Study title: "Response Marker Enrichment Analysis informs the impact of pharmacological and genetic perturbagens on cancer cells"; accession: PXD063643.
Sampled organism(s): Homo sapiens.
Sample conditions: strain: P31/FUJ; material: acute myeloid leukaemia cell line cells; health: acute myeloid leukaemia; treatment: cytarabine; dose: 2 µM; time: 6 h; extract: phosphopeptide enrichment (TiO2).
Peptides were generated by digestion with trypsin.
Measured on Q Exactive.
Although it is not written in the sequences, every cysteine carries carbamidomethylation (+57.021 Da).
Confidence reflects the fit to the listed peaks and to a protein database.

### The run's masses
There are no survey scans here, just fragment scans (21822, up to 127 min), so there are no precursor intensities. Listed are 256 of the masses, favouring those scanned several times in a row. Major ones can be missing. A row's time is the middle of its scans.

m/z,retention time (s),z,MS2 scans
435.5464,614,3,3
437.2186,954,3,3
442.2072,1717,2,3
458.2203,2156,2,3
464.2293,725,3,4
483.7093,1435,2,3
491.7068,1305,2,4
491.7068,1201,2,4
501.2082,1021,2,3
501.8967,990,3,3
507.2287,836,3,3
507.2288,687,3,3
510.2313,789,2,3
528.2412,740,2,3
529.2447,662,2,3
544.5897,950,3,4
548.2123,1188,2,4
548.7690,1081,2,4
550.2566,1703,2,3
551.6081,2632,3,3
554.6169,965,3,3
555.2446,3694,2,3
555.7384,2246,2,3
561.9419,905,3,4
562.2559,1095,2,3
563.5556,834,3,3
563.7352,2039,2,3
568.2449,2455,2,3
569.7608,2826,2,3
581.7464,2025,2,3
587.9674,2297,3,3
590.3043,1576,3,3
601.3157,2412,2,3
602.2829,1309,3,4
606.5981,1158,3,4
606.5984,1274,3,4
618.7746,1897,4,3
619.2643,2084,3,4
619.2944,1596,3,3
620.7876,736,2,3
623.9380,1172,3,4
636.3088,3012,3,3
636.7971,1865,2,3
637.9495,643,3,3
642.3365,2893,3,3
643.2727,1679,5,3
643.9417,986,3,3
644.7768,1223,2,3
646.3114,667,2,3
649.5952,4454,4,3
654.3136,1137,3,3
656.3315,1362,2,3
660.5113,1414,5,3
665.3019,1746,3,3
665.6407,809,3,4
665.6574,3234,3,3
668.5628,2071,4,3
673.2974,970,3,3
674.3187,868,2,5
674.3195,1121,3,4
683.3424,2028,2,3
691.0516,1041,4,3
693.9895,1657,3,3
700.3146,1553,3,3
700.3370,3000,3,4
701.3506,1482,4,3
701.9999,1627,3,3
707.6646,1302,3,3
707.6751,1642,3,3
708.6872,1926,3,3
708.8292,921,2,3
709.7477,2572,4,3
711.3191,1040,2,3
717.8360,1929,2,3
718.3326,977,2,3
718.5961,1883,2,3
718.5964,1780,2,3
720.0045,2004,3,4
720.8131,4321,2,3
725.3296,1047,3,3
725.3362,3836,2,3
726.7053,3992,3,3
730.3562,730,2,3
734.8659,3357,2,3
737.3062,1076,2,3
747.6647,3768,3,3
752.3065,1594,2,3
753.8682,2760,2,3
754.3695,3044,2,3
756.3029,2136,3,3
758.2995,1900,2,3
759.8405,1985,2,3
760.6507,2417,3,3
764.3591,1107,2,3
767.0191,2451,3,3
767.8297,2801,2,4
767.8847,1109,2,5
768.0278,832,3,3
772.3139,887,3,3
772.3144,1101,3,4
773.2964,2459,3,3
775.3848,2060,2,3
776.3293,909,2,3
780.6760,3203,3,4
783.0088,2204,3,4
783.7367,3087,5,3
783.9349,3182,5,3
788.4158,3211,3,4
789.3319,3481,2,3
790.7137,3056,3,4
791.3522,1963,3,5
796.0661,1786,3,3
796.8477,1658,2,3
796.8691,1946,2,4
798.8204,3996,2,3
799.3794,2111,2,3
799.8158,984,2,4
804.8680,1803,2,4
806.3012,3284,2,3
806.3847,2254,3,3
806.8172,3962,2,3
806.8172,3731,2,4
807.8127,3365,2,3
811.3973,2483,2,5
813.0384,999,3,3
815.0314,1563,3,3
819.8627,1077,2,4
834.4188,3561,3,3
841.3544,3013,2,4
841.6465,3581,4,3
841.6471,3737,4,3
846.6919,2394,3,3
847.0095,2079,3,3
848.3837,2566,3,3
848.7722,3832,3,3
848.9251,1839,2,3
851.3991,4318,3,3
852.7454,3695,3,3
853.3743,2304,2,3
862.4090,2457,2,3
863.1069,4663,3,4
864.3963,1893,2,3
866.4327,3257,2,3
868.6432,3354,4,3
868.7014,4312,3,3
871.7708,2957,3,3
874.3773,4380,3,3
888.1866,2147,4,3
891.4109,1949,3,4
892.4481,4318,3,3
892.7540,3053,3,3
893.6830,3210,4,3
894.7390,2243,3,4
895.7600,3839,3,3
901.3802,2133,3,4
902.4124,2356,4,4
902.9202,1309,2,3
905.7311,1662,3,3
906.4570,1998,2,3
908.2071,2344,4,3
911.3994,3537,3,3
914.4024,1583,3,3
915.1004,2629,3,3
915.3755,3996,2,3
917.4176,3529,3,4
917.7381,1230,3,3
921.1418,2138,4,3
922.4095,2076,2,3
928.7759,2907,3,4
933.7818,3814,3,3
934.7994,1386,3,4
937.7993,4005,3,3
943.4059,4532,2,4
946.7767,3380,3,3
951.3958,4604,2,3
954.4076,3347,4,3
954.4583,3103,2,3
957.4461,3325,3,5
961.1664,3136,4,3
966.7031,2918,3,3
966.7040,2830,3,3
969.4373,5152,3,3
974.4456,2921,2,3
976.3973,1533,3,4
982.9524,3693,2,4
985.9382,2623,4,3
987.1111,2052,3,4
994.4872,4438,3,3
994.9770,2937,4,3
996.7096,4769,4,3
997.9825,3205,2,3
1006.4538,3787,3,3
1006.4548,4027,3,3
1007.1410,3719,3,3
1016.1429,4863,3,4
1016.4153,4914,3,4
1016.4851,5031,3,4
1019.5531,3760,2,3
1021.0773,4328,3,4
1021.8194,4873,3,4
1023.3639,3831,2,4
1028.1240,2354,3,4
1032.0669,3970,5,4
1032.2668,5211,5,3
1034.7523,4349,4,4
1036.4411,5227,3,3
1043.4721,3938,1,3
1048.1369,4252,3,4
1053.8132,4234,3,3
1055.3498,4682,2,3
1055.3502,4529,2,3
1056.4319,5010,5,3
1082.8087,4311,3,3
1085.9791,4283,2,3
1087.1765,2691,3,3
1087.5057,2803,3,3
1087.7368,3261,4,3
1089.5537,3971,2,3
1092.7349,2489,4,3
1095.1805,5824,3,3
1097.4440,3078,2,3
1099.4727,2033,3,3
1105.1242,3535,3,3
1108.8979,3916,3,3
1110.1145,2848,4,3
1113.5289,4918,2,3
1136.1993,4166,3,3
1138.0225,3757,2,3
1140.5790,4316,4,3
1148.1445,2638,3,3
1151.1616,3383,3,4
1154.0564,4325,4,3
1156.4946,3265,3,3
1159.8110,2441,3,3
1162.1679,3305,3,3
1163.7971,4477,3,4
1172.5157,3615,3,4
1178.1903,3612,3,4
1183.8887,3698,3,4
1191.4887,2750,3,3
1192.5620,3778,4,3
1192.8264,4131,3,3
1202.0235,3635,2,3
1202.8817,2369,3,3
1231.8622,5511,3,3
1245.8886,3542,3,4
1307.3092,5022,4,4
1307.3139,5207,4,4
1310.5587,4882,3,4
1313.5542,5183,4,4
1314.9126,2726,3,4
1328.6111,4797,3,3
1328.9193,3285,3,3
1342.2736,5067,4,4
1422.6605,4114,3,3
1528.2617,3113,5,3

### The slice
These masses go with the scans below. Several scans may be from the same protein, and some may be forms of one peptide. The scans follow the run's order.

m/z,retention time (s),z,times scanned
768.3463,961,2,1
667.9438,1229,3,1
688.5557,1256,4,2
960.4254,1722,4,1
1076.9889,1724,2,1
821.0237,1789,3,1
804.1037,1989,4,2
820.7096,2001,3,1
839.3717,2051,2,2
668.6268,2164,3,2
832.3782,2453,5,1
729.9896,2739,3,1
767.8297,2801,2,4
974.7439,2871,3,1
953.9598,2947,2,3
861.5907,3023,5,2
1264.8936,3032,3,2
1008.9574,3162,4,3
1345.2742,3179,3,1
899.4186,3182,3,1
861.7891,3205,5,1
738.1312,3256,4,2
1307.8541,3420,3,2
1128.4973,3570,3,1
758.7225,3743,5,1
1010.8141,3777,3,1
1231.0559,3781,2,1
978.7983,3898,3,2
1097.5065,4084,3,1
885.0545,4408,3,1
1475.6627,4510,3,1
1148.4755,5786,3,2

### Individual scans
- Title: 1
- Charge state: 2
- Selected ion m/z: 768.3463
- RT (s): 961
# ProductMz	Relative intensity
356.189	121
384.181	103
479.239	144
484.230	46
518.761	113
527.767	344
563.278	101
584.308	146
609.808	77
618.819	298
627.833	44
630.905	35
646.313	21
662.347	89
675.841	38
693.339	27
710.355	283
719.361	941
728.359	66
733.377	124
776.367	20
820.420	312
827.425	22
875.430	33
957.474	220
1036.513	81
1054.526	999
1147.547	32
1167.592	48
Peaks accounted for: 563.278 y6, 662.347 y7, 733.377 y8, 820.420 y9, 957.474 y10, 479.239 y10++, 1054.526 y11, 527.767 y11++, 584.308 y12++, 1036.513 y11-H2O, 518.761 y11-H2O++, 618.819 y13-H3PO4++, 675.841 y14-H3PO4++, 776.367 b8-H3PO4, 875.430 b9-H3PO4, 1147.547 b12-H3PO4, 719.361 precursor-H3PO4++
Assignment: SNS(ph)LPHSAVSNAGSK
Posterior probability: 0.90
Could also be: S(ph)NSLPHSAVSNAGSK, probability 0.10
Protein: WD repeat-containing protein 20 (WDR20, Q8TBZ3)

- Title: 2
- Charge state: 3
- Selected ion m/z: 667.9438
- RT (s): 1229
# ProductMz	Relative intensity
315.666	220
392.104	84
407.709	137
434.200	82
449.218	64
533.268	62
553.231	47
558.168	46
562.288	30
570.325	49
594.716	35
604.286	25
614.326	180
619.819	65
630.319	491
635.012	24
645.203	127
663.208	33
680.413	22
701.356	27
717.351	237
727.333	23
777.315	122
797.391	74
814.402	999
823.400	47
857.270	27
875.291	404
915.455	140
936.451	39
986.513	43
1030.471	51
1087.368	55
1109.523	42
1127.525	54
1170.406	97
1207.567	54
Peaks accounted for: 434.200 y4, 533.268 y5, 630.319 y6, 315.666 y6++, 717.351 y7, 814.402 y8, 407.709 y8++, 915.455 y9, 1030.471 y10, 1127.525 y11, 392.104 b3, 663.208 b6, 875.291 b8, 1087.368 b10, 594.716 b11++, 797.391 y8-NH3, 449.218 y9-H2O++, 1109.523 y11-H2O, 558.168 b5-H2O, 645.203 b6-H2O, 777.315 b8-H3PO4, 857.270 b8-H2O, 1170.406 b11-H2O
Assignment: SHS(ph)PSSPDPDTPSPVGDSR
Posterior probability: 0.80
Could also be: S(ph)HSPSSPDPDTPSPVGDSR, probability 0.10
Protein: Stromal interaction molecule 1 (STIM1, Q13586)

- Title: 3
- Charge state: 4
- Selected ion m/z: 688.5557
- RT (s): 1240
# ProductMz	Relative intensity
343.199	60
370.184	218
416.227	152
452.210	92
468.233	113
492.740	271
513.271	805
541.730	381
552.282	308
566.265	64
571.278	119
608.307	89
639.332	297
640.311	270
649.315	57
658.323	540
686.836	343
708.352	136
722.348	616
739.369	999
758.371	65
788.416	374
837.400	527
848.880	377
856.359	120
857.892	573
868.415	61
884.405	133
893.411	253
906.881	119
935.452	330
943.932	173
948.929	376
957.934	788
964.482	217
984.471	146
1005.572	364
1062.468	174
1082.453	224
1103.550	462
Peaks accounted for: 416.227 y4, 513.271 y5, 739.369 y7, 370.184 y7++, 868.415 y8, 1062.468 y21++, 1103.550 b10, 552.282 b10++, 658.323 b12++, 686.836 b13++, 722.348 b14++, 906.881 b17++, 1082.453 y22-NH3++, 708.352 b6-NH3, 649.315 b12-H2O++, 857.892 b17-H3PO4++, 893.411 b18-H3PO4++, 957.934 b19-H3PO4++
Assignment: RREEGPPPPSPDGASS(ph)DAEPEPPSGR
Posterior probability: 0.45
Could also be: RREEGPPPPSPDGAS(ph)SDAEPEPPSGR, probability 0.45
Protein: Structural maintenance of chromosomes protein 4 (SMC4, Q9NTJ3)

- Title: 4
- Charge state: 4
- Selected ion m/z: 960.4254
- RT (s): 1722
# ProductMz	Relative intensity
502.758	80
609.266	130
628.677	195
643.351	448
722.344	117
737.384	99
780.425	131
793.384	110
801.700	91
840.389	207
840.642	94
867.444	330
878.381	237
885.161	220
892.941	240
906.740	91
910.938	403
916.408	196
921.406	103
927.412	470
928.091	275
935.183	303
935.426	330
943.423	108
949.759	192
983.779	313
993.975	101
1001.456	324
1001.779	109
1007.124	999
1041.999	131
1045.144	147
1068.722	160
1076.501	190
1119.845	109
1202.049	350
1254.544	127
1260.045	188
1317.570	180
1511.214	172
Peaks accounted for: 643.351 y6, 867.444 y8, 502.758 y9++, 737.384 y14++, 892.941 y17++, 993.975 y19++, 1202.049 y22++, 801.700 y22+++, 878.381 y24+++, 949.759 y26+++, 1007.124 y28+++, 1119.845 y31+++, 609.266 b6-H3PO4, 722.344 b7-H3PO4, 793.384 b8-H3PO4
Assignment: ADQS(ph)PQIATTLDDCQQSDHSSPVSSVHSHPGQSVR
Posterior probability: 0.90
Could also be: nothing close
Protein: Histone acetyltransferase KAT6B (KAT6B, Q8WYB5)

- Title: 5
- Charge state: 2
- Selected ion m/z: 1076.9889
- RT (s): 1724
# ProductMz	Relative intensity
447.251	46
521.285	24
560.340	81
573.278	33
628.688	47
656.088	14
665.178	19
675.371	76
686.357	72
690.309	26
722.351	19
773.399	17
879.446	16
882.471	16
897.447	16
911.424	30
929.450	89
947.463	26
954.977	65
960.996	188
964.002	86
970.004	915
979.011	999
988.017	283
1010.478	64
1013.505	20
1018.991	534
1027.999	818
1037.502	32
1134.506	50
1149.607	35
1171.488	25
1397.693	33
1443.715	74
Peaks accounted for: 447.251 y4, 560.340 y5, 675.371 y6, 573.278 b5-H3PO4, 686.357 b6-H3PO4, 773.399 b7-H3PO4, 1027.999 precursor-H3PO4++
Assignment: RYPSS(ph)ISS(ph)SPQKDLTQAK
Posterior probability: 0.20
Could also be: RYPSS(ph)ISSS(ph)PQKDLTQAK, probability 0.15; RYPS(ph)SISS(ph)SPQKDLTQAK, probability 0.15; RYPS(ph)SISSS(ph)PQKDLTQAK, probability 0.10; something else, probability 0.40
Protein: Ubiquitin-associated protein 2-like (UBAP2L, Q14157), if the peptide is right

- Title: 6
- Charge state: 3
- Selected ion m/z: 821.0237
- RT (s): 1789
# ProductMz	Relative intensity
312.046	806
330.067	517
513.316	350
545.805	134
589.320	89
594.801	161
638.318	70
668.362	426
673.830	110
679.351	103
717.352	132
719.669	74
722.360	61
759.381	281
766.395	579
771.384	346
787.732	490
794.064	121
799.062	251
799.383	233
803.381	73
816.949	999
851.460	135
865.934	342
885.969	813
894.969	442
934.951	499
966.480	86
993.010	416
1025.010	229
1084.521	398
Peaks accounted for: 513.316 y4, 594.801 y10++, 638.318 y11++, 673.830 y12++, 717.352 y13++, 865.934 y16++, 668.362 y13-H3PO4++, 816.949 y16-H3PO4++
Assignment: TSQCSS(ph)PSLSASPGS(ph)PTRPQIR
Posterior probability: 0.50
Could also be: TSQCS(ph)SPSLSASPGS(ph)PTRPQIR, probability 0.10; TS(ph)QCSSPSLSASPGS(ph)PTRPQIR, probability 0.10; T(ph)SQCSSPSLSASPGS(ph)PTRPQIR, probability 0.10; something else, probability 0.20
Protein: Zinc finger E-box-binding homeobox 1 (ZEB1, P37275), if the peptide is right

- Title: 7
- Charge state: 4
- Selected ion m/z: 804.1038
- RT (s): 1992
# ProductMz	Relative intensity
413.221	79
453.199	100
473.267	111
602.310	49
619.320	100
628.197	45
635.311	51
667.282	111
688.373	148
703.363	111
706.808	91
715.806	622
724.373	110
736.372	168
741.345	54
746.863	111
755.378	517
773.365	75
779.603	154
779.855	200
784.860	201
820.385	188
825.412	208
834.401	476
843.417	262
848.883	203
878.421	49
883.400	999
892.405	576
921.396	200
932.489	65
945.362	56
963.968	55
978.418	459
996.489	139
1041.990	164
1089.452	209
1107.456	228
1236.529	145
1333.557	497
Peaks accounted for: 473.267 y5, 602.310 y6, 703.363 y7, 945.362 b8, 784.860 b14++, 820.385 b15++, 848.883 b16++, 892.405 b17++, 1089.452 y11-NH3, 706.808 y14-NH3++, 843.417 b17-H3PO4++, 883.400 b17-H2O++, 453.199 internal-PPEE
Assignment: KS(ph)SFNVSDVARPEAAGSPPEEGGCTEGTPAK picked at isotope +1
Posterior probability: 0.35
Could also be: KSS(ph)FNVSDVARPEAAGSPPEEGGCTEGTPAK picked at isotope +1, probability 0.30; KSSFNVS(ph)DVARPEAAGSPPEEGGCTEGTPAK picked at isotope +1, probability 0.25
Protein: Rho GTPase-activating protein 45 (ARHGAP45, Q92619)

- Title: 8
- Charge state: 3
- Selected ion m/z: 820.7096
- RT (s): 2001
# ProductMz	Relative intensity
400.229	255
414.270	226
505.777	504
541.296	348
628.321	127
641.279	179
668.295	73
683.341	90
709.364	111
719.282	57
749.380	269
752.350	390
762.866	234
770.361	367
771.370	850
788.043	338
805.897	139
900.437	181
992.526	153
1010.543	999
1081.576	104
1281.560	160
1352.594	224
Peaks accounted for: 414.270 y4, 1010.543 y9, 505.777 y9++, 1081.576 y10, 541.296 y10++, 805.897 y15++, 683.341 b7, 992.526 y9-H2O, 752.350 b8-H3PO4, 1281.560 b13-H3PO4, 641.279 b13-H3PO4++, 1352.594 b14-H3PO4, 788.043 precursor-H3PO4+++
Assignment: KPGDGEVS(ph)PSTEDAPFQHSPLGK
Posterior probability: 0.55
Could also be: something else, probability 0.45
Protein: Germinal-center associated nuclear protein (MCM3AP, O60318), if the peptide is right

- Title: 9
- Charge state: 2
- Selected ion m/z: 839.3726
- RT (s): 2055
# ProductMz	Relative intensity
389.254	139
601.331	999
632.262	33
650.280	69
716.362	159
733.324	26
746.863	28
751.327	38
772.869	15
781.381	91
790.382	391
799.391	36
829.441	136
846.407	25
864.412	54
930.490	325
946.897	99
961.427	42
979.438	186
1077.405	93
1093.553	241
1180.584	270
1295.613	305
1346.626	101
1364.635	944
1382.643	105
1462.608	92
Peaks accounted for: 389.254 y3, 601.331 y5, 716.362 y6, 829.441 y7, 930.490 y8, 1093.553 y9, 1180.584 y10, 1295.613 y11, 1462.608 y12, 1077.405 b9, 1364.635 y12-H3PO4, 746.863 y13-H3PO4++, 650.280 b6-H3PO4, 751.327 b7-H3PO4, 864.412 b8-H3PO4, 979.438 b9-H3PO4, 790.382 precursor-H3PO4++
Assignment: SKS(ph)DSYTLDPDTLR
Posterior probability: 0.90
Could also be: S(ph)KSDSYTLDPDTLR, probability 0.10
Protein: E3 ubiquitin-protein ligase MYCBP2 (MYCBP2, O75592)

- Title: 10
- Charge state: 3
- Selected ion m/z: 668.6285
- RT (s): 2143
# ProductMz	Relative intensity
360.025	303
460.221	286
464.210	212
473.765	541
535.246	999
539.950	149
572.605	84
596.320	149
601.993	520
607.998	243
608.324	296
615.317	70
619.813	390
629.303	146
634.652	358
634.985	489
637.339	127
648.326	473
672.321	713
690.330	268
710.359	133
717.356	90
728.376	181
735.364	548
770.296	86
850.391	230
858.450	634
Peaks accounted for: 464.210 y4, 535.246 y5, 648.326 y6, 735.364 y7, 850.391 y8, 728.376 b7, 717.356 y7-H2O, 710.359 b7-H2O
Assignment: GVHVSFTTGS(ph)TDSLASDSR
Posterior probability: 0.40
Could also be: GVHVSFTTGST(ph)DSLASDSR, probability 0.25; GVHVSFTT(ph)GSTDSLASDSR, probability 0.20; GVHVS(ph)FTTGSTDSLASDSR, probability 0.05; something else, probability 0.10
Protein: Inactive tyrosine-protein kinase PRAG1 (PRAG1, Q86YV5)

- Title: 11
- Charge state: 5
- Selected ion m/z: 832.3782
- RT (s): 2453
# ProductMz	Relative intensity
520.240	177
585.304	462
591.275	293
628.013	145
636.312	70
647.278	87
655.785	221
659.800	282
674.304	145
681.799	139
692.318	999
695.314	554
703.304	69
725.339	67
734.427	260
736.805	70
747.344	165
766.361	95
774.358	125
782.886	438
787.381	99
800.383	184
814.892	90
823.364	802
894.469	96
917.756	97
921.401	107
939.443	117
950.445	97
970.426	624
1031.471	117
Peaks accounted for: 520.240 y4, 591.275 y5, 692.318 y6, 823.364 y7, 970.426 y8, 655.785 y11++, 674.304 y6-H2O, 647.278 y11-NH3++, 766.361 b8-NH3
Assignment: KPSGLNGEASKSQEMVHLVNKESSET(ph)PDQFMTADETR
Posterior probability: 0.15
Could also be: KPS(ph)GLNGEASKSQEMVHLVNKESSETPDQFMTADETR, probability 0.10; KPSGLNGEASKS(ph)QEMVHLVNKESSETPDQFMTADETR, probability 0.10; KPSGLNGEAS(ph)KSQEMVHLVNKESSETPDQFMTADETR, probability 0.10; something else, probability 0.55
Protein: CD44 antigen (CD44, P16070), if the peptide is right

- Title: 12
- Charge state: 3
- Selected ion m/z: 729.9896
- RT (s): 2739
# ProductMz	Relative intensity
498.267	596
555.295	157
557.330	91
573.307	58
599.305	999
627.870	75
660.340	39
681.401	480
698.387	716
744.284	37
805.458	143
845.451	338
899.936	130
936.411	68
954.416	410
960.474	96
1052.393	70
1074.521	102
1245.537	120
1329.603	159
Peaks accounted for: 498.267 y4, 599.305 y5, 698.387 y6, 845.451 y7, 960.474 y8, 1074.521 y9, 573.307 b5, 660.340 b6, 1329.603 y12-H3PO4, 899.936 y17-H3PO4++, 555.295 b5-H2O, 1245.537 b12-H3PO4
Assignment: YQPLASTAS(ph)DNDFVTPEPR
Posterior probability: 0.80
Could also be: YQPLAST(ph)ASDNDFVTPEPR, probability 0.15; YQPLAS(ph)TASDNDFVTPEPR, probability 0.05
Protein: Condensin complex subunit 1 (NCAPD2, Q15021)

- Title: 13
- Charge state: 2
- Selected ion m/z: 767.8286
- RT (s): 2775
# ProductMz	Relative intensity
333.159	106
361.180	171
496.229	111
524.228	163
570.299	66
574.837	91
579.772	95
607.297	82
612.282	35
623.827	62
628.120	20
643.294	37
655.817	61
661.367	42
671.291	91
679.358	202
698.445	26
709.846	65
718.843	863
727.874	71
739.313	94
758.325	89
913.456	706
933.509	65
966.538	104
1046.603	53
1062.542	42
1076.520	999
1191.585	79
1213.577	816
Peaks accounted for: 679.358 y5, 913.456 y7, 1076.520 y8, 1213.577 y9, 607.297 y9++, 655.817 y10++, 739.313 y11++, 524.228 b5-H3PO4, 671.291 b6-H3PO4, 758.325 b7-H3PO4, 579.772 b10-H3PO4++, 718.843 precursor-H3PO4++
Assignment: GS(ph)PHYFSPFRPY
Posterior probability: 0.99
Could also be: nothing close
Protein: Serine/arginine-rich splicing factor 9 (SRSF9, Q13242)

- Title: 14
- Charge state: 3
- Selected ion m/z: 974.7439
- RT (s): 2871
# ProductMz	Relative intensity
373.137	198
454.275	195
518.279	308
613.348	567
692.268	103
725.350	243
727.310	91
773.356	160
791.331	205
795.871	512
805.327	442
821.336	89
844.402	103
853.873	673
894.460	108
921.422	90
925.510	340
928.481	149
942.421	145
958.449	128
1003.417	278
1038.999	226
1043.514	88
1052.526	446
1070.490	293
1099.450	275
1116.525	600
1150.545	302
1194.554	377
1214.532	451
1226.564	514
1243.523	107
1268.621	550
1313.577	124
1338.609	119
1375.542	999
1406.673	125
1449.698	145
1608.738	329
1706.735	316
Peaks accounted for: 518.279 y4, 1313.577 y11, 373.137 b3, 821.336 b7, 1099.450 b9, 1375.542 b11, 805.327 b13++, 844.402 y7-H3PO4, 958.449 y8-H3PO4, 1116.525 y10-H3PO4, 1449.698 y13-H3PO4, 725.350 y13-H3PO4++, 1226.564 y21-H3PO4++, 727.310 internal-PDVHYD
Assignment: DQEPDVHYDFEPHVSANAWS(ph)PVM(ox)R
Posterior probability: 0.90
Could also be: nothing close
Protein: Rho GTPase-activating protein 45 (ARHGAP45, Q92619)

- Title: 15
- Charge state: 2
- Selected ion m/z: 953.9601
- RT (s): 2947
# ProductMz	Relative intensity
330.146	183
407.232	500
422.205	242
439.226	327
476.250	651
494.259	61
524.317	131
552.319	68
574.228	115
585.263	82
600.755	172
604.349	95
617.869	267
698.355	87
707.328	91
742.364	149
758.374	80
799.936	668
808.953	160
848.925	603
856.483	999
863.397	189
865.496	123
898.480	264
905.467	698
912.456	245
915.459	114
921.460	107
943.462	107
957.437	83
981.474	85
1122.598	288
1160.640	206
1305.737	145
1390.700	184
Peaks accounted for: 407.232 y3, 574.228 y4, 912.456 y7, 439.226 b5, 552.319 b6, 476.250 y4-H3PO4, 604.349 y5-H3PO4, 981.474 y8-H3PO4, 422.205 b5-NH3, 698.355 b7-NH3, 524.317 a6
Assignment: IPGGNIYIS(ph)PLKS(ph)PYK
Posterior probability: 0.85
Could also be: something else, probability 0.15
Protein: Retinoblastoma-associated protein (RB1, P06400)

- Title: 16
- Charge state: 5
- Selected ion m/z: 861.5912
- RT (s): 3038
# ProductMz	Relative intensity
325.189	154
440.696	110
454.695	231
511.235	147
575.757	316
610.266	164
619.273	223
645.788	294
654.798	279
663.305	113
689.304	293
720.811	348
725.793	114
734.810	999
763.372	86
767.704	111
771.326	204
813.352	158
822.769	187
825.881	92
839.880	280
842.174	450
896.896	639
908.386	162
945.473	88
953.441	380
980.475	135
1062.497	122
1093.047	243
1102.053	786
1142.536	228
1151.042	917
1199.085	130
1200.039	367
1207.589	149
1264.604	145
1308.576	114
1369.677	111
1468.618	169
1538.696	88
Peaks accounted for: 763.372 y6, 1200.039 y20++, 771.326 b7, 908.386 b8, 454.695 b8++, 511.235 b9++, 575.757 b10++, 619.273 b11++, 1308.576 b12, 654.798 b12++, 1468.618 b13, 734.810 b13++, 839.880 b15++, 896.896 b16++, 953.441 b17++, 945.473 y8-H3PO4, 1151.042 y20-H3PO4++, 1207.589 y21-H3PO4++, 1264.604 y22-H3PO4++, 1369.677 y24-H3PO4++, 610.266 b11-H2O++, 645.788 b12-H2O++, 725.793 b13-H2O++, 325.189 internal-PLN
Assignment: DREGPTDHLESACPLNLPLQNNHTAADMYLS(ph)PVRS(ph)PK
Posterior probability: 0.60
Could also be: DREGPTDHLESACPLNLPLQNNHTAADMY(ph)LSPVRS(ph)PK, probability 0.15; DREGPTDHLESACPLNLPLQNNHT(ph)AADMYLSPVRS(ph)PK, probability 0.05; something else, probability 0.20
Protein: Retinoblastoma-associated protein (RB1, P06400)

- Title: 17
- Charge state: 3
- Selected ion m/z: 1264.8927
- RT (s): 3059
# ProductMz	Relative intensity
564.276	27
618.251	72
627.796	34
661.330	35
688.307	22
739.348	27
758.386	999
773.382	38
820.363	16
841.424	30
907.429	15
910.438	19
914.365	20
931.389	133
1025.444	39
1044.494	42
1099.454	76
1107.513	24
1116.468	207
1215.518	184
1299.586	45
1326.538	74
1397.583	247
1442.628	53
Peaks accounted for: 564.276 y4, 661.330 y5, 758.386 y6, 688.307 b7, 931.389 b10, 1116.468 b12, 1442.628 b16, 841.424 y7-H3PO4, 1044.494 y20-H3PO4++, 914.365 b10-NH3, 618.251 internal-PGNAYD
Assignment: GQPGNAYDGAGQPSAAYLSM(ox)SQGAVANANST(ph)PPPYER picked at isotope +2
Posterior probability: 0.65
Could also be: GQPGNAYDGAGQPSAAYLSM(ox)SQGAVANANS(ph)TPPPYER picked at isotope +2, probability 0.15; GQPGNAYDGAGQPSAAYLS(ph)M(ox)SQGAVANANSTPPPYER picked at isotope +2, probability 0.05; GQPGNAYDGAGQPSAAYLSM(ox)S(ph)QGAVANANSTPPPYER picked at isotope +2, probability 0.05; something else, probability 0.10
Protein: RNA-binding protein 14 (RBM14, Q96PK6)

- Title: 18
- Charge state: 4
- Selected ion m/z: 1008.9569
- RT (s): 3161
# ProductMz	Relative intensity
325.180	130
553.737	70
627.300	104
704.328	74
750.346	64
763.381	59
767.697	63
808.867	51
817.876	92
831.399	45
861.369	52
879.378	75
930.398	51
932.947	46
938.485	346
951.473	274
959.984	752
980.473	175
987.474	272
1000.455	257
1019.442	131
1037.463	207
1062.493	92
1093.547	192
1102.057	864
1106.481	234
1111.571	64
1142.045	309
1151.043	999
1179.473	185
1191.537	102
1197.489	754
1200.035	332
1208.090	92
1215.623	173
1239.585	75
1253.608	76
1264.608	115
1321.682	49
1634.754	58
Peaks accounted for: 763.381 y6, 930.398 y7, 1200.035 y20++, 750.346 b7, 879.378 b8, 1037.463 b10, 1197.489 b11, 704.328 b13++, 1634.754 b15, 817.876 b15++, 1239.585 y10-H3PO4, 1151.043 y20-H3PO4++, 1191.537 y20-NH3++, 1264.608 y22-H3PO4++, 861.369 b8-H2O, 1019.442 b10-H2O, 1179.473 b11-H2O, 808.867 b15-H2O++
Assignment: EGPTDHLESACPLNLPLQNNHTAADMYLS(ph)PVRS(ph)PK
Posterior probability: 0.80
Could also be: EGPTDHLESACPLNLPLQNNHTAADMY(ph)LSPVRS(ph)PK, probability 0.05; something else, probability 0.15
Protein: Retinoblastoma-associated protein (RB1, P06400)

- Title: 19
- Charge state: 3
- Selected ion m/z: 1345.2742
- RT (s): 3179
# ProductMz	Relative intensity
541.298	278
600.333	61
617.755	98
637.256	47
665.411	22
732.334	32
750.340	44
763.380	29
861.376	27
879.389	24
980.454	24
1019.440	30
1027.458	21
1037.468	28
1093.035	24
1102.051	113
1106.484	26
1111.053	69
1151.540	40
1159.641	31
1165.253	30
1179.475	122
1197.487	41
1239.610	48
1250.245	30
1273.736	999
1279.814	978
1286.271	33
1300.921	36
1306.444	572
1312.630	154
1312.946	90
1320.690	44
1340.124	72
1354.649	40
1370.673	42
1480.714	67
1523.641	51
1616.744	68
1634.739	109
Peaks accounted for: 763.380 y6, 1523.641 y12, 637.256 b6, 750.340 b7, 879.389 b8, 1037.468 b10, 1197.487 b11, 1634.739 b15, 665.411 y6-H3PO4, 1239.610 y10-H3PO4, 1354.649 y11-H3PO4, 732.334 b7-H2O, 861.376 b8-H2O, 1019.440 b10-H2O, 1179.475 b11-H2O, 1616.744 b15-H2O, 1340.124 b25-NH3++
Assignment: EGPTDHLESACPLNLPLQNNHTAADMYLS(ph)PVRS(ph)PK picked at isotope +1
Posterior probability: 0.55
Could also be: EGPTDHLESACPLNLPLQNNHTAADMY(ph)LSPVRS(ph)PK picked at isotope +1, probability 0.15; EGPTDHLESACPLNLPLQN(deam)NHTAADMY(ph)LSPVRS(ph)PK, probability 0.05; EGPTDHLESACPLNLPLQNN(deam)HTAADMY(ph)LSPVRS(ph)PK, probability 0.05; something else, probability 0.20
Protein: Retinoblastoma-associated protein (RB1, P06400)

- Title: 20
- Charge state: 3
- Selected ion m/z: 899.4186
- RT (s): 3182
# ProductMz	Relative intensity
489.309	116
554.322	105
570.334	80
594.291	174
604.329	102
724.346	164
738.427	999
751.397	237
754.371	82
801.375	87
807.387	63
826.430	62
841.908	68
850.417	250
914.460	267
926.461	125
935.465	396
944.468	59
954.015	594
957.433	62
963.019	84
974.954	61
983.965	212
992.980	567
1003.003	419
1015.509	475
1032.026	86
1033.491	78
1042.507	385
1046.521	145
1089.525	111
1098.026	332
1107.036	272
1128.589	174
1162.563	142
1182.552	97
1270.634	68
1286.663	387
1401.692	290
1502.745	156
Peaks accounted for: 489.309 y4, 604.329 y5, 751.397 y6, 914.460 y7, 1015.509 y8, 1128.589 y9, 1286.663 y11, 1401.692 y12, 1502.745 y13, 807.387 y14-NH3++, 850.417 y15-H3PO4++, 935.465 y17-H3PO4++, 992.980 y18-H3PO4++, 1042.507 y19-H3PO4++, 1107.036 y20-H3PO4++
Assignment: GVTQEVDGLS(ph)QTDGTLTYFDKVDK
Posterior probability: 0.95
Could also be: nothing close
Protein: Phospholipid-transporting ATPase IG (ATP11C, Q8NB49)

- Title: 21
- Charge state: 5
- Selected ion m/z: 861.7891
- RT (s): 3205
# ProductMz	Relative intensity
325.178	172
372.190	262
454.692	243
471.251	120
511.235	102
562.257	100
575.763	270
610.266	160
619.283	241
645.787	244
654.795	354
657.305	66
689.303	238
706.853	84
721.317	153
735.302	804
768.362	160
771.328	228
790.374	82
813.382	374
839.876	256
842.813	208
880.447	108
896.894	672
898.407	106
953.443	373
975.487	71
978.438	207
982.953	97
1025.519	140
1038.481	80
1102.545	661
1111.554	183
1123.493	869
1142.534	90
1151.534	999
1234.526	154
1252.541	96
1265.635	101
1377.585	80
Peaks accounted for: 771.328 b7, 454.692 b8++, 511.235 b9++, 575.763 b10++, 619.283 b11++, 654.795 b12++, 839.876 b15++, 896.894 b16++, 953.443 b17++, 1151.534 y20-H3PO4++, 610.266 b11-H2O++, 645.787 b12-H2O++
Assignment: DREGPTDHLESACPLNLPLQN(deam)NHTAADMY(ph)LS(ph)PVRSPK
Posterior probability: 0.25
Could also be: DREGPTDHLESACPLNLPLQNN(deam)HTAADMY(ph)LS(ph)PVRSPK, probability 0.25; DREGPTDHLESACPLNLPLQNNHTAADMYLS(ph)PVRS(ph)PK picked at isotope +1, probability 0.25; DREGPTDHLESACPLNLPLQ(deam)NNHTAADMY(ph)LS(ph)PVRSPK, probability 0.05; something else, probability 0.20
Protein: Retinoblastoma-associated protein (RB1, P06400), if the peptide is right

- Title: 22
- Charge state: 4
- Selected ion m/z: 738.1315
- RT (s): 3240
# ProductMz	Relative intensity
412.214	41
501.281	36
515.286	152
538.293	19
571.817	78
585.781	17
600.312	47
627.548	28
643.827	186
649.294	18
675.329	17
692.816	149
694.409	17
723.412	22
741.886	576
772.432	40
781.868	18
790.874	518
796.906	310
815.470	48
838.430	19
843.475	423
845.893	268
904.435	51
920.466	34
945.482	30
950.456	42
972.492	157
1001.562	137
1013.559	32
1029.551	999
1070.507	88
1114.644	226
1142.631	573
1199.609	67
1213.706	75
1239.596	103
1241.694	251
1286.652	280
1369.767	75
Peaks accounted for: 649.294 y12++, 692.816 y13++, 790.874 y15++, 904.435 y17++, 772.432 b6, 843.475 b7, 1029.551 b8, 515.286 b8++, 1142.631 b9, 571.817 b9++, 1241.694 b10, 1369.767 b11, 538.293 y6-H3PO4, 694.409 y7-H3PO4, 972.492 y9-H3PO4, 1199.609 y12-H3PO4, 600.312 y12-H3PO4++, 1286.652 y13-H3PO4, 643.827 y13-H3PO4++, 741.886 y15-H3PO4++, 781.868 y15-H2O++, 845.893 y16-H2O++, 1013.559 b18-NH3++, 815.470 a7, 1213.706 a10
Assignment: LIRPEYAWIVQPVSGAVYDRPGAS(ph)PK
Posterior probability: 0.90
Could also be: nothing close
Protein: Nuclear pore complex protein Nup160 (NUP160, Q12769)

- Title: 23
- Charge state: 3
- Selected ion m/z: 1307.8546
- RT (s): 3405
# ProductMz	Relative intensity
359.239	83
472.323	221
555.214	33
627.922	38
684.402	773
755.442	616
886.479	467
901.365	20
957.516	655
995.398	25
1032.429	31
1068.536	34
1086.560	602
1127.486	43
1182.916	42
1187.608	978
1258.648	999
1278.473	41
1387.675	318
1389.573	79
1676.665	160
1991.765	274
Peaks accounted for: 359.239 y3, 472.323 y4, 684.402 y6, 755.442 y7, 886.479 y8, 957.516 y9, 1086.560 y10, 1187.608 y11, 1258.648 y12, 1387.675 y13, 1127.486 b10, 1389.573 b12, 1676.665 b15, 1991.765 b18, 1068.536 y10-H2O
Assignment: IDEPSTPYHSMMGDDEDACS(ph)DTEATEAMAPDILAR
Posterior probability: 0.80
Could also be: IDEPSTPYHSMMGDDEDACSDT(ph)EATEAMAPDILAR, probability 0.05
Protein: Protein phosphatase inhibitor 2 (PPP1R2, P41236)

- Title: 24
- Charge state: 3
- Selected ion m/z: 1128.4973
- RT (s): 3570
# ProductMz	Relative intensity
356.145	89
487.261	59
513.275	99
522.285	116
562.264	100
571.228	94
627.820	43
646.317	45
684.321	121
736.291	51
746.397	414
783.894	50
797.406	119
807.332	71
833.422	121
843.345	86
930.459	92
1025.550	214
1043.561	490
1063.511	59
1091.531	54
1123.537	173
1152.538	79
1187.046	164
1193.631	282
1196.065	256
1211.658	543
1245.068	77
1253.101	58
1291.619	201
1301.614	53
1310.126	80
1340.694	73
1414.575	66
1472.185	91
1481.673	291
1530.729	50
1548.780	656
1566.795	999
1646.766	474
Peaks accounted for: 746.397 y6, 833.422 y7, 1043.561 y9, 522.285 y9++, 1211.658 y11, 1340.694 y12, 1566.795 y14, 783.894 y14++, 1245.068 y22++, 1301.614 y23++, 1025.550 y9-H2O, 513.275 y9-H2O++, 1193.631 y11-H2O, 1548.780 y14-H2O, 1152.538 y21-H3PO4++, 1196.065 y22-H3PO4++, 1310.126 y24-H3PO4++, 684.321 b7-H3PO4, 797.406 b8-H3PO4, 356.145 internal-PEE
Assignment: LLGS(ph)SEDLSSDSES(ph)HLPEEPAPLSPQQAFR
Posterior probability: 0.15
Could also be: LLGS(ph)SEDLSSDS(ph)ESHLPEEPAPLSPQQAFR, probability 0.15; LLGSS(ph)EDLSSDSES(ph)HLPEEPAPLSPQQAFR, probability 0.10; LLGS(ph)SEDLSS(ph)DSESHLPEEPAPLSPQQAFR, probability 0.10; something else, probability 0.50
Protein: TBC1 domain family member 1 (TBC1D1, Q86TI0), if the peptide is right

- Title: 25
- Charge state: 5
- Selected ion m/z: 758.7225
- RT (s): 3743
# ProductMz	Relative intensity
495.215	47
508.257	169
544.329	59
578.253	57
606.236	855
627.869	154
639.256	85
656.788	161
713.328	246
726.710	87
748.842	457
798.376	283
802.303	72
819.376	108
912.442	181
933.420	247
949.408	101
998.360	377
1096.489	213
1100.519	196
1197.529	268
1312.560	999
Peaks accounted for: 544.329 y4, 819.376 y6, 933.420 y7, 1096.489 y8, 1197.529 y9, 1312.560 y10, 656.788 y10++, 713.328 y11++, 748.842 y12++, 798.376 y13++, 606.236 b5, 802.303 b14++, 508.257 b5-H3PO4, 639.256 internal-PPAEED
Assignment: GRS(ph)PQPPAEEDEDDFDDTLVAIDTYNCDLHFK
Posterior probability: 0.90
Could also be: nothing close
Protein: Heterogeneous nuclear ribonucleoprotein U-like protein 1 (HNRNPUL1, Q9BUJ2)

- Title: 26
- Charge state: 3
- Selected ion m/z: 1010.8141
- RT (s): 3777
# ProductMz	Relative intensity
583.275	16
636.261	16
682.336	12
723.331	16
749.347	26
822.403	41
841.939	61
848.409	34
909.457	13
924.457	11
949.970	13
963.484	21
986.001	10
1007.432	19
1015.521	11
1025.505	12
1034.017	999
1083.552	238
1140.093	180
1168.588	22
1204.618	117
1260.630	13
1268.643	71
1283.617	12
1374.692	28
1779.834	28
Peaks accounted for: 1015.521 y8, 841.939 y13++, 949.970 y15++, 1034.017 y17++, 1083.552 y18++, 1140.093 y19++, 1204.618 y20++, 1268.643 y21++, 1374.692 y23++, 1025.505 y17-NH3++, 963.484 b9-H3PO4, 583.275 internal-PDQEL, 682.336 internal-PDQELV
Assignment: TT(ph)PDQELVPASEPVWERPWSVEEIR
Posterior probability: 0.75
Could also be: T(ph)TPDQELVPASEPVWERPWSVEEIR, probability 0.15
Protein: WASH complex subunit 2C (WASHC2C, Q9Y4E1)

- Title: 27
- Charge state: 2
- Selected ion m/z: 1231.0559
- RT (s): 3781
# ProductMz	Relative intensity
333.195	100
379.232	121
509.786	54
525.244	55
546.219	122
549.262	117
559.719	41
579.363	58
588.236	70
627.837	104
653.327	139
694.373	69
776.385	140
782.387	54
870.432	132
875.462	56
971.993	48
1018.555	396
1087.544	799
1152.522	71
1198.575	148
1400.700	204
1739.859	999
Peaks accounted for: 333.195 y2, 549.262 y4, 776.385 y6, 875.462 y7, 1087.544 y9, 1400.700 y12, 1739.859 y15, 870.432 y15++, 1198.575 y10-NH3, 653.327 internal-PELGQQ
Assignment: (pyro)-QSST(ph)PSAPELGQQPDVNISEWK
Posterior probability: 0.55
Could also be: (pyro)-QSS(ph)TPSAPELGQQPDVNISEWK, probability 0.15; (pyro)-QSSTPS(ph)APELGQQPDVNISEWK, probability 0.10; (pyro)-QS(ph)STPSAPELGQQPDVNISEWK, probability 0.05
Protein: Phosphorylase b kinase regulatory subunit beta (PHKB, Q93100)

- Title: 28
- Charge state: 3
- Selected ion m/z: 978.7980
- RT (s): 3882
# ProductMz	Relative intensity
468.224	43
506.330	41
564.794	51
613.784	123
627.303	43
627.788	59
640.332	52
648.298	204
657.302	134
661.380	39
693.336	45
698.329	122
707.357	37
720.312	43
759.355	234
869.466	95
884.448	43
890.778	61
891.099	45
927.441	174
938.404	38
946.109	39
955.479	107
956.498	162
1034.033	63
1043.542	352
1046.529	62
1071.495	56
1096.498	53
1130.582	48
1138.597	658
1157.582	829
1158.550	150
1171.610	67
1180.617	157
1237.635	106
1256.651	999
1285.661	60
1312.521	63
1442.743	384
Peaks accounted for: 506.330 y4, 869.466 y7, 956.498 y8, 1043.542 y9, 1157.582 y10, 1256.651 y11, 1442.743 y13, 955.479 y17++, 1138.597 y20++, 1285.661 y23-H3PO4++, 927.441 b8-H3PO4
Assignment: S(ph)VPNT(ph)PLRPNQQSVVNSSFSELFVK
Posterior probability: 0.90
Could also be: nothing close
Protein: Thyroid receptor-interacting protein 11 (TRIP11, Q15643)

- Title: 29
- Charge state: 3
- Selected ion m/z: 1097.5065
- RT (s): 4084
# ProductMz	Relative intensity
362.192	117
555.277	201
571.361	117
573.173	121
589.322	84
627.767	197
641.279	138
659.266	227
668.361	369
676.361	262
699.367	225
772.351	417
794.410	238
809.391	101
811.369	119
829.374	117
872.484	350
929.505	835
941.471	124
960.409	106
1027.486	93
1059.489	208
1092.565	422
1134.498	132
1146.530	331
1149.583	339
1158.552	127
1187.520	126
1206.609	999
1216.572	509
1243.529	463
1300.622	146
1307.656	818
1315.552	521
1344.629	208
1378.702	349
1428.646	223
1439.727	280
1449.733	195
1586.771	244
Peaks accounted for: 676.361 y8, 872.484 y10, 929.505 y11, 1092.565 y12, 1149.583 y13, 1206.609 y14, 1307.656 y15, 1378.702 y16, 1449.733 y17, 659.266 b6-H3PO4, 772.351 b7-H3PO4, 829.374 b8-H3PO4
Assignment: S(ph)LSEMEIGM(ox)VVGGPEASAAATGGYGPVSGAVSGAK
Posterior probability: 0.75
Could also be: S(ph)LSEMEIGMVVGGP(ox)EASAAATGGYGPVSGAVSGAK, probability 0.10
Protein: Serum response factor (SRF, P11831)

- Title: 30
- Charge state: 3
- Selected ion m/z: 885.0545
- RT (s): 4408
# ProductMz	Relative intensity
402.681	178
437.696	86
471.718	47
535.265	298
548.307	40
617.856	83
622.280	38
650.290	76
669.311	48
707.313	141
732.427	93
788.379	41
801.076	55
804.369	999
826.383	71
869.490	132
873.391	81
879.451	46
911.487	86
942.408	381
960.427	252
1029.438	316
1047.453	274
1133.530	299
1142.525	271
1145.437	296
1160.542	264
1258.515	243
Peaks accounted for: 535.265 y4, 650.290 y5, 707.313 y6, 804.369 y7, 402.681 y7++, 1145.437 y10, 1258.515 y11, 1133.530 b12, 873.391 y8-H3PO4, 960.427 y9-H3PO4, 1047.453 y10-H3PO4, 1160.542 y11-H3PO4, 669.311 b8-H2O
Assignment: SESGGLGVSMVEYVLSSS(ph)PGDSCLR
Posterior probability: 0.85
Could also be: SESGGLGVSMVEYVLSS(ph)SPGDSCLR, probability 0.05
Protein: Pumilio homolog 1 (PUM1, Q14671)

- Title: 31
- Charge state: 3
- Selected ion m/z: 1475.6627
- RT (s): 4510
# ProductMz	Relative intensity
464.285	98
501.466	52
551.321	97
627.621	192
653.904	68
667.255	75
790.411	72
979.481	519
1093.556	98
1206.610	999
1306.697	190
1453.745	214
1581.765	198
Peaks accounted for: 464.285 y4, 551.321 y5, 979.481 y9, 1206.610 y11, 1581.765 y14, 790.411 y7-NH3
Assignment: TASIKPEVALLDTQDMENMS(ph)DDDGWEFVNLGDQQSFGIK picked at isotope +1
Posterior probability: 0.20
Could also be: TAS(ph)IKPEVALLDTQDMENMSDDDGWEFVNLGDQQSFGIK picked at isotope +1, probability 0.15; T(ph)ASIKPEVALLDTQDMENMSDDDGWEFVNLGDQQSFGIK picked at isotope +1, probability 0.15; TASIKPEVALLDT(ph)QDMENMSDDDGWEFVNLGDQQSFGIK picked at isotope +1, probability 0.10; something else, probability 0.40
Protein: Importin-5 (IPO5, O00410), if the peptide is right

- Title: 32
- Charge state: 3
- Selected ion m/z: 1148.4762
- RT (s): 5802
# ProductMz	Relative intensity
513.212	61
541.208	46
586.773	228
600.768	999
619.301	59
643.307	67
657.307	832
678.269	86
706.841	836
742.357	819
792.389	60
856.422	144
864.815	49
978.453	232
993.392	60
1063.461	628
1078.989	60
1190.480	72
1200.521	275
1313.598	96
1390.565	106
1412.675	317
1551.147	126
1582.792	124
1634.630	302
Peaks accounted for: none made
Assignment: no peptide assigned

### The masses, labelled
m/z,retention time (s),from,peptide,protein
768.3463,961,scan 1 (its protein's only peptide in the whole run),SNS(ph)LPHSAVSNAGSK (site uncertain),WDR20 (rests on one peptide)
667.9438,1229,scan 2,SHS(ph)PSSPDPDTPSPVGDSR (site uncertain),STIM1
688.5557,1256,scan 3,RREEGPPPPSPDGASS(ph)DAEPEPPSGR (site uncertain),SMC4
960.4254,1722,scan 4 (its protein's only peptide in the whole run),ADQS(ph)PQIATTLDDCQQSDHSSPVSSVHSHPGQSVR,KAT6B (rests on one peptide)
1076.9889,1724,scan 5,RYPSS(ph)ISS(ph)SPQKDLTQAK (only a guess),"UBAP2L, if the peptide is right"
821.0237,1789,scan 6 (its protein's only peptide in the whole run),TSQCSS(ph)PSLSASPGS(ph)PTRPQIR (only a guess),"ZEB1, if the peptide is right (rests on one peptide)"
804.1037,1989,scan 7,KS(ph)SFNVSDVARPEAAGSPPEEGGCTEGTPAK picked at isotope +1 (site uncertain),ARHGAP45
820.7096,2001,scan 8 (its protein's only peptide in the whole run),KPGDGEVS(ph)PSTEDAPFQHSPLGK (uncertain),"MCM3AP, if the peptide is right (rests on one peptide)"
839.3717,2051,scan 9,SKS(ph)DSYTLDPDTLR (site uncertain),MYCBP2
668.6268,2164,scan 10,GVHVSFTTGS(ph)TDSLASDSR (site uncertain),PRAG1
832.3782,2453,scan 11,KPSGLNGEASKSQEMVHLVNKESSET(ph)PDQFMTADETR (only a guess),"CD44, if the peptide is right"
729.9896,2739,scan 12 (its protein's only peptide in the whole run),YQPLASTAS(ph)DNDFVTPEPR (site uncertain),NCAPD2 (rests on one peptide)
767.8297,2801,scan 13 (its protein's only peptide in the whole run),GS(ph)PHYFSPFRPY,SRSF9 (rests on one peptide)
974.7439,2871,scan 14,DQEPDVHYDFEPHVSANAWS(ph)PVM(ox)R,ARHGAP45
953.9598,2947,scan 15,IPGGNIYIS(ph)PLKS(ph)PYK,RB1
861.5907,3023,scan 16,DREGPTDHLESACPLNLPLQNNHTAADMYLS(ph)PVRS(ph)PK (site uncertain),RB1
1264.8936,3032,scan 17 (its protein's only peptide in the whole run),GQPGNAYDGAGQPSAAYLSM(ox)SQGAVANANST(ph)PPPYER picked at isotope +2 (site uncertain),RBM14 (rests on one peptide)
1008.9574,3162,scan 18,EGPTDHLESACPLNLPLQNNHTAADMYLS(ph)PVRS(ph)PK (site uncertain),RB1
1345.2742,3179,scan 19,EGPTDHLESACPLNLPLQNNHTAADMYLS(ph)PVRS(ph)PK picked at isotope +1 (modification uncertain),RB1
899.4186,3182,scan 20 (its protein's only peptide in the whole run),GVTQEVDGLS(ph)QTDGTLTYFDKVDK,ATP11C (rests on one peptide)
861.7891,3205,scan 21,DREGPTDHLESACPLNLPLQN(deam)NHTAADMY(ph)LS(ph)PVRSPK (only a guess),"RB1, if the peptide is right"
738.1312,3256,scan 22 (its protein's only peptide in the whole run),LIRPEYAWIVQPVSGAVYDRPGAS(ph)PK,NUP160 (rests on one peptide)
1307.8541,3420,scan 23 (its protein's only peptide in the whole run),IDEPSTPYHSMMGDDEDACS(ph)DTEATEAMAPDILAR (site uncertain),PPP1R2 (rests on one peptide)
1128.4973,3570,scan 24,LLGS(ph)SEDLSSDSES(ph)HLPEEPAPLSPQQAFR (only a guess),"TBC1D1, if the peptide is right"
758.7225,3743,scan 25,GRS(ph)PQPPAEEDEDDFDDTLVAIDTYNCDLHFK,HNRNPUL1
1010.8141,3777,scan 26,TT(ph)PDQELVPASEPVWERPWSVEEIR (site uncertain),WASHC2C
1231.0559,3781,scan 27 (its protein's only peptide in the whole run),(pyro)-QSST(ph)PSAPELGQQPDVNISEWK (site uncertain),PHKB (rests on one peptide)
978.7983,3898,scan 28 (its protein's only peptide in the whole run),S(ph)VPNT(ph)PLRPNQQSVVNSSFSELFVK,TRIP11 (rests on one peptide)
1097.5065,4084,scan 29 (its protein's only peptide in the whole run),S(ph)LSEMEIGM(ox)VVGGPEASAAATGGYGPVSGAVSGAK (site uncertain),SRF (rests on one peptide)
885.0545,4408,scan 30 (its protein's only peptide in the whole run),SESGGLGVSMVEYVLSSS(ph)PGDSCLR (site uncertain),PUM1 (rests on one peptide)
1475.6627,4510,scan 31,TASIKPEVALLDTQDMENMS(ph)DDDGWEFVNLGDQQSFGIK picked at isotope +1 (only a guess),"IPO5, if the peptide is right"
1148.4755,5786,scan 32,unlabelled,-

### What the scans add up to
- Scans 7 and 14: 2 peptides of Rho GTPase-activating protein 45 (ARHGAP45, Q92619). These scans cover residues 550-573 and 576-606 of its 1136 residues.
- Scans 15, 16, 18 and 19: 3 peptides of Retinoblastoma-associated protein (RB1, P06400). These scans cover residues 578-614 and 799-814 of its 928 residues. Scan 21 may belong here too.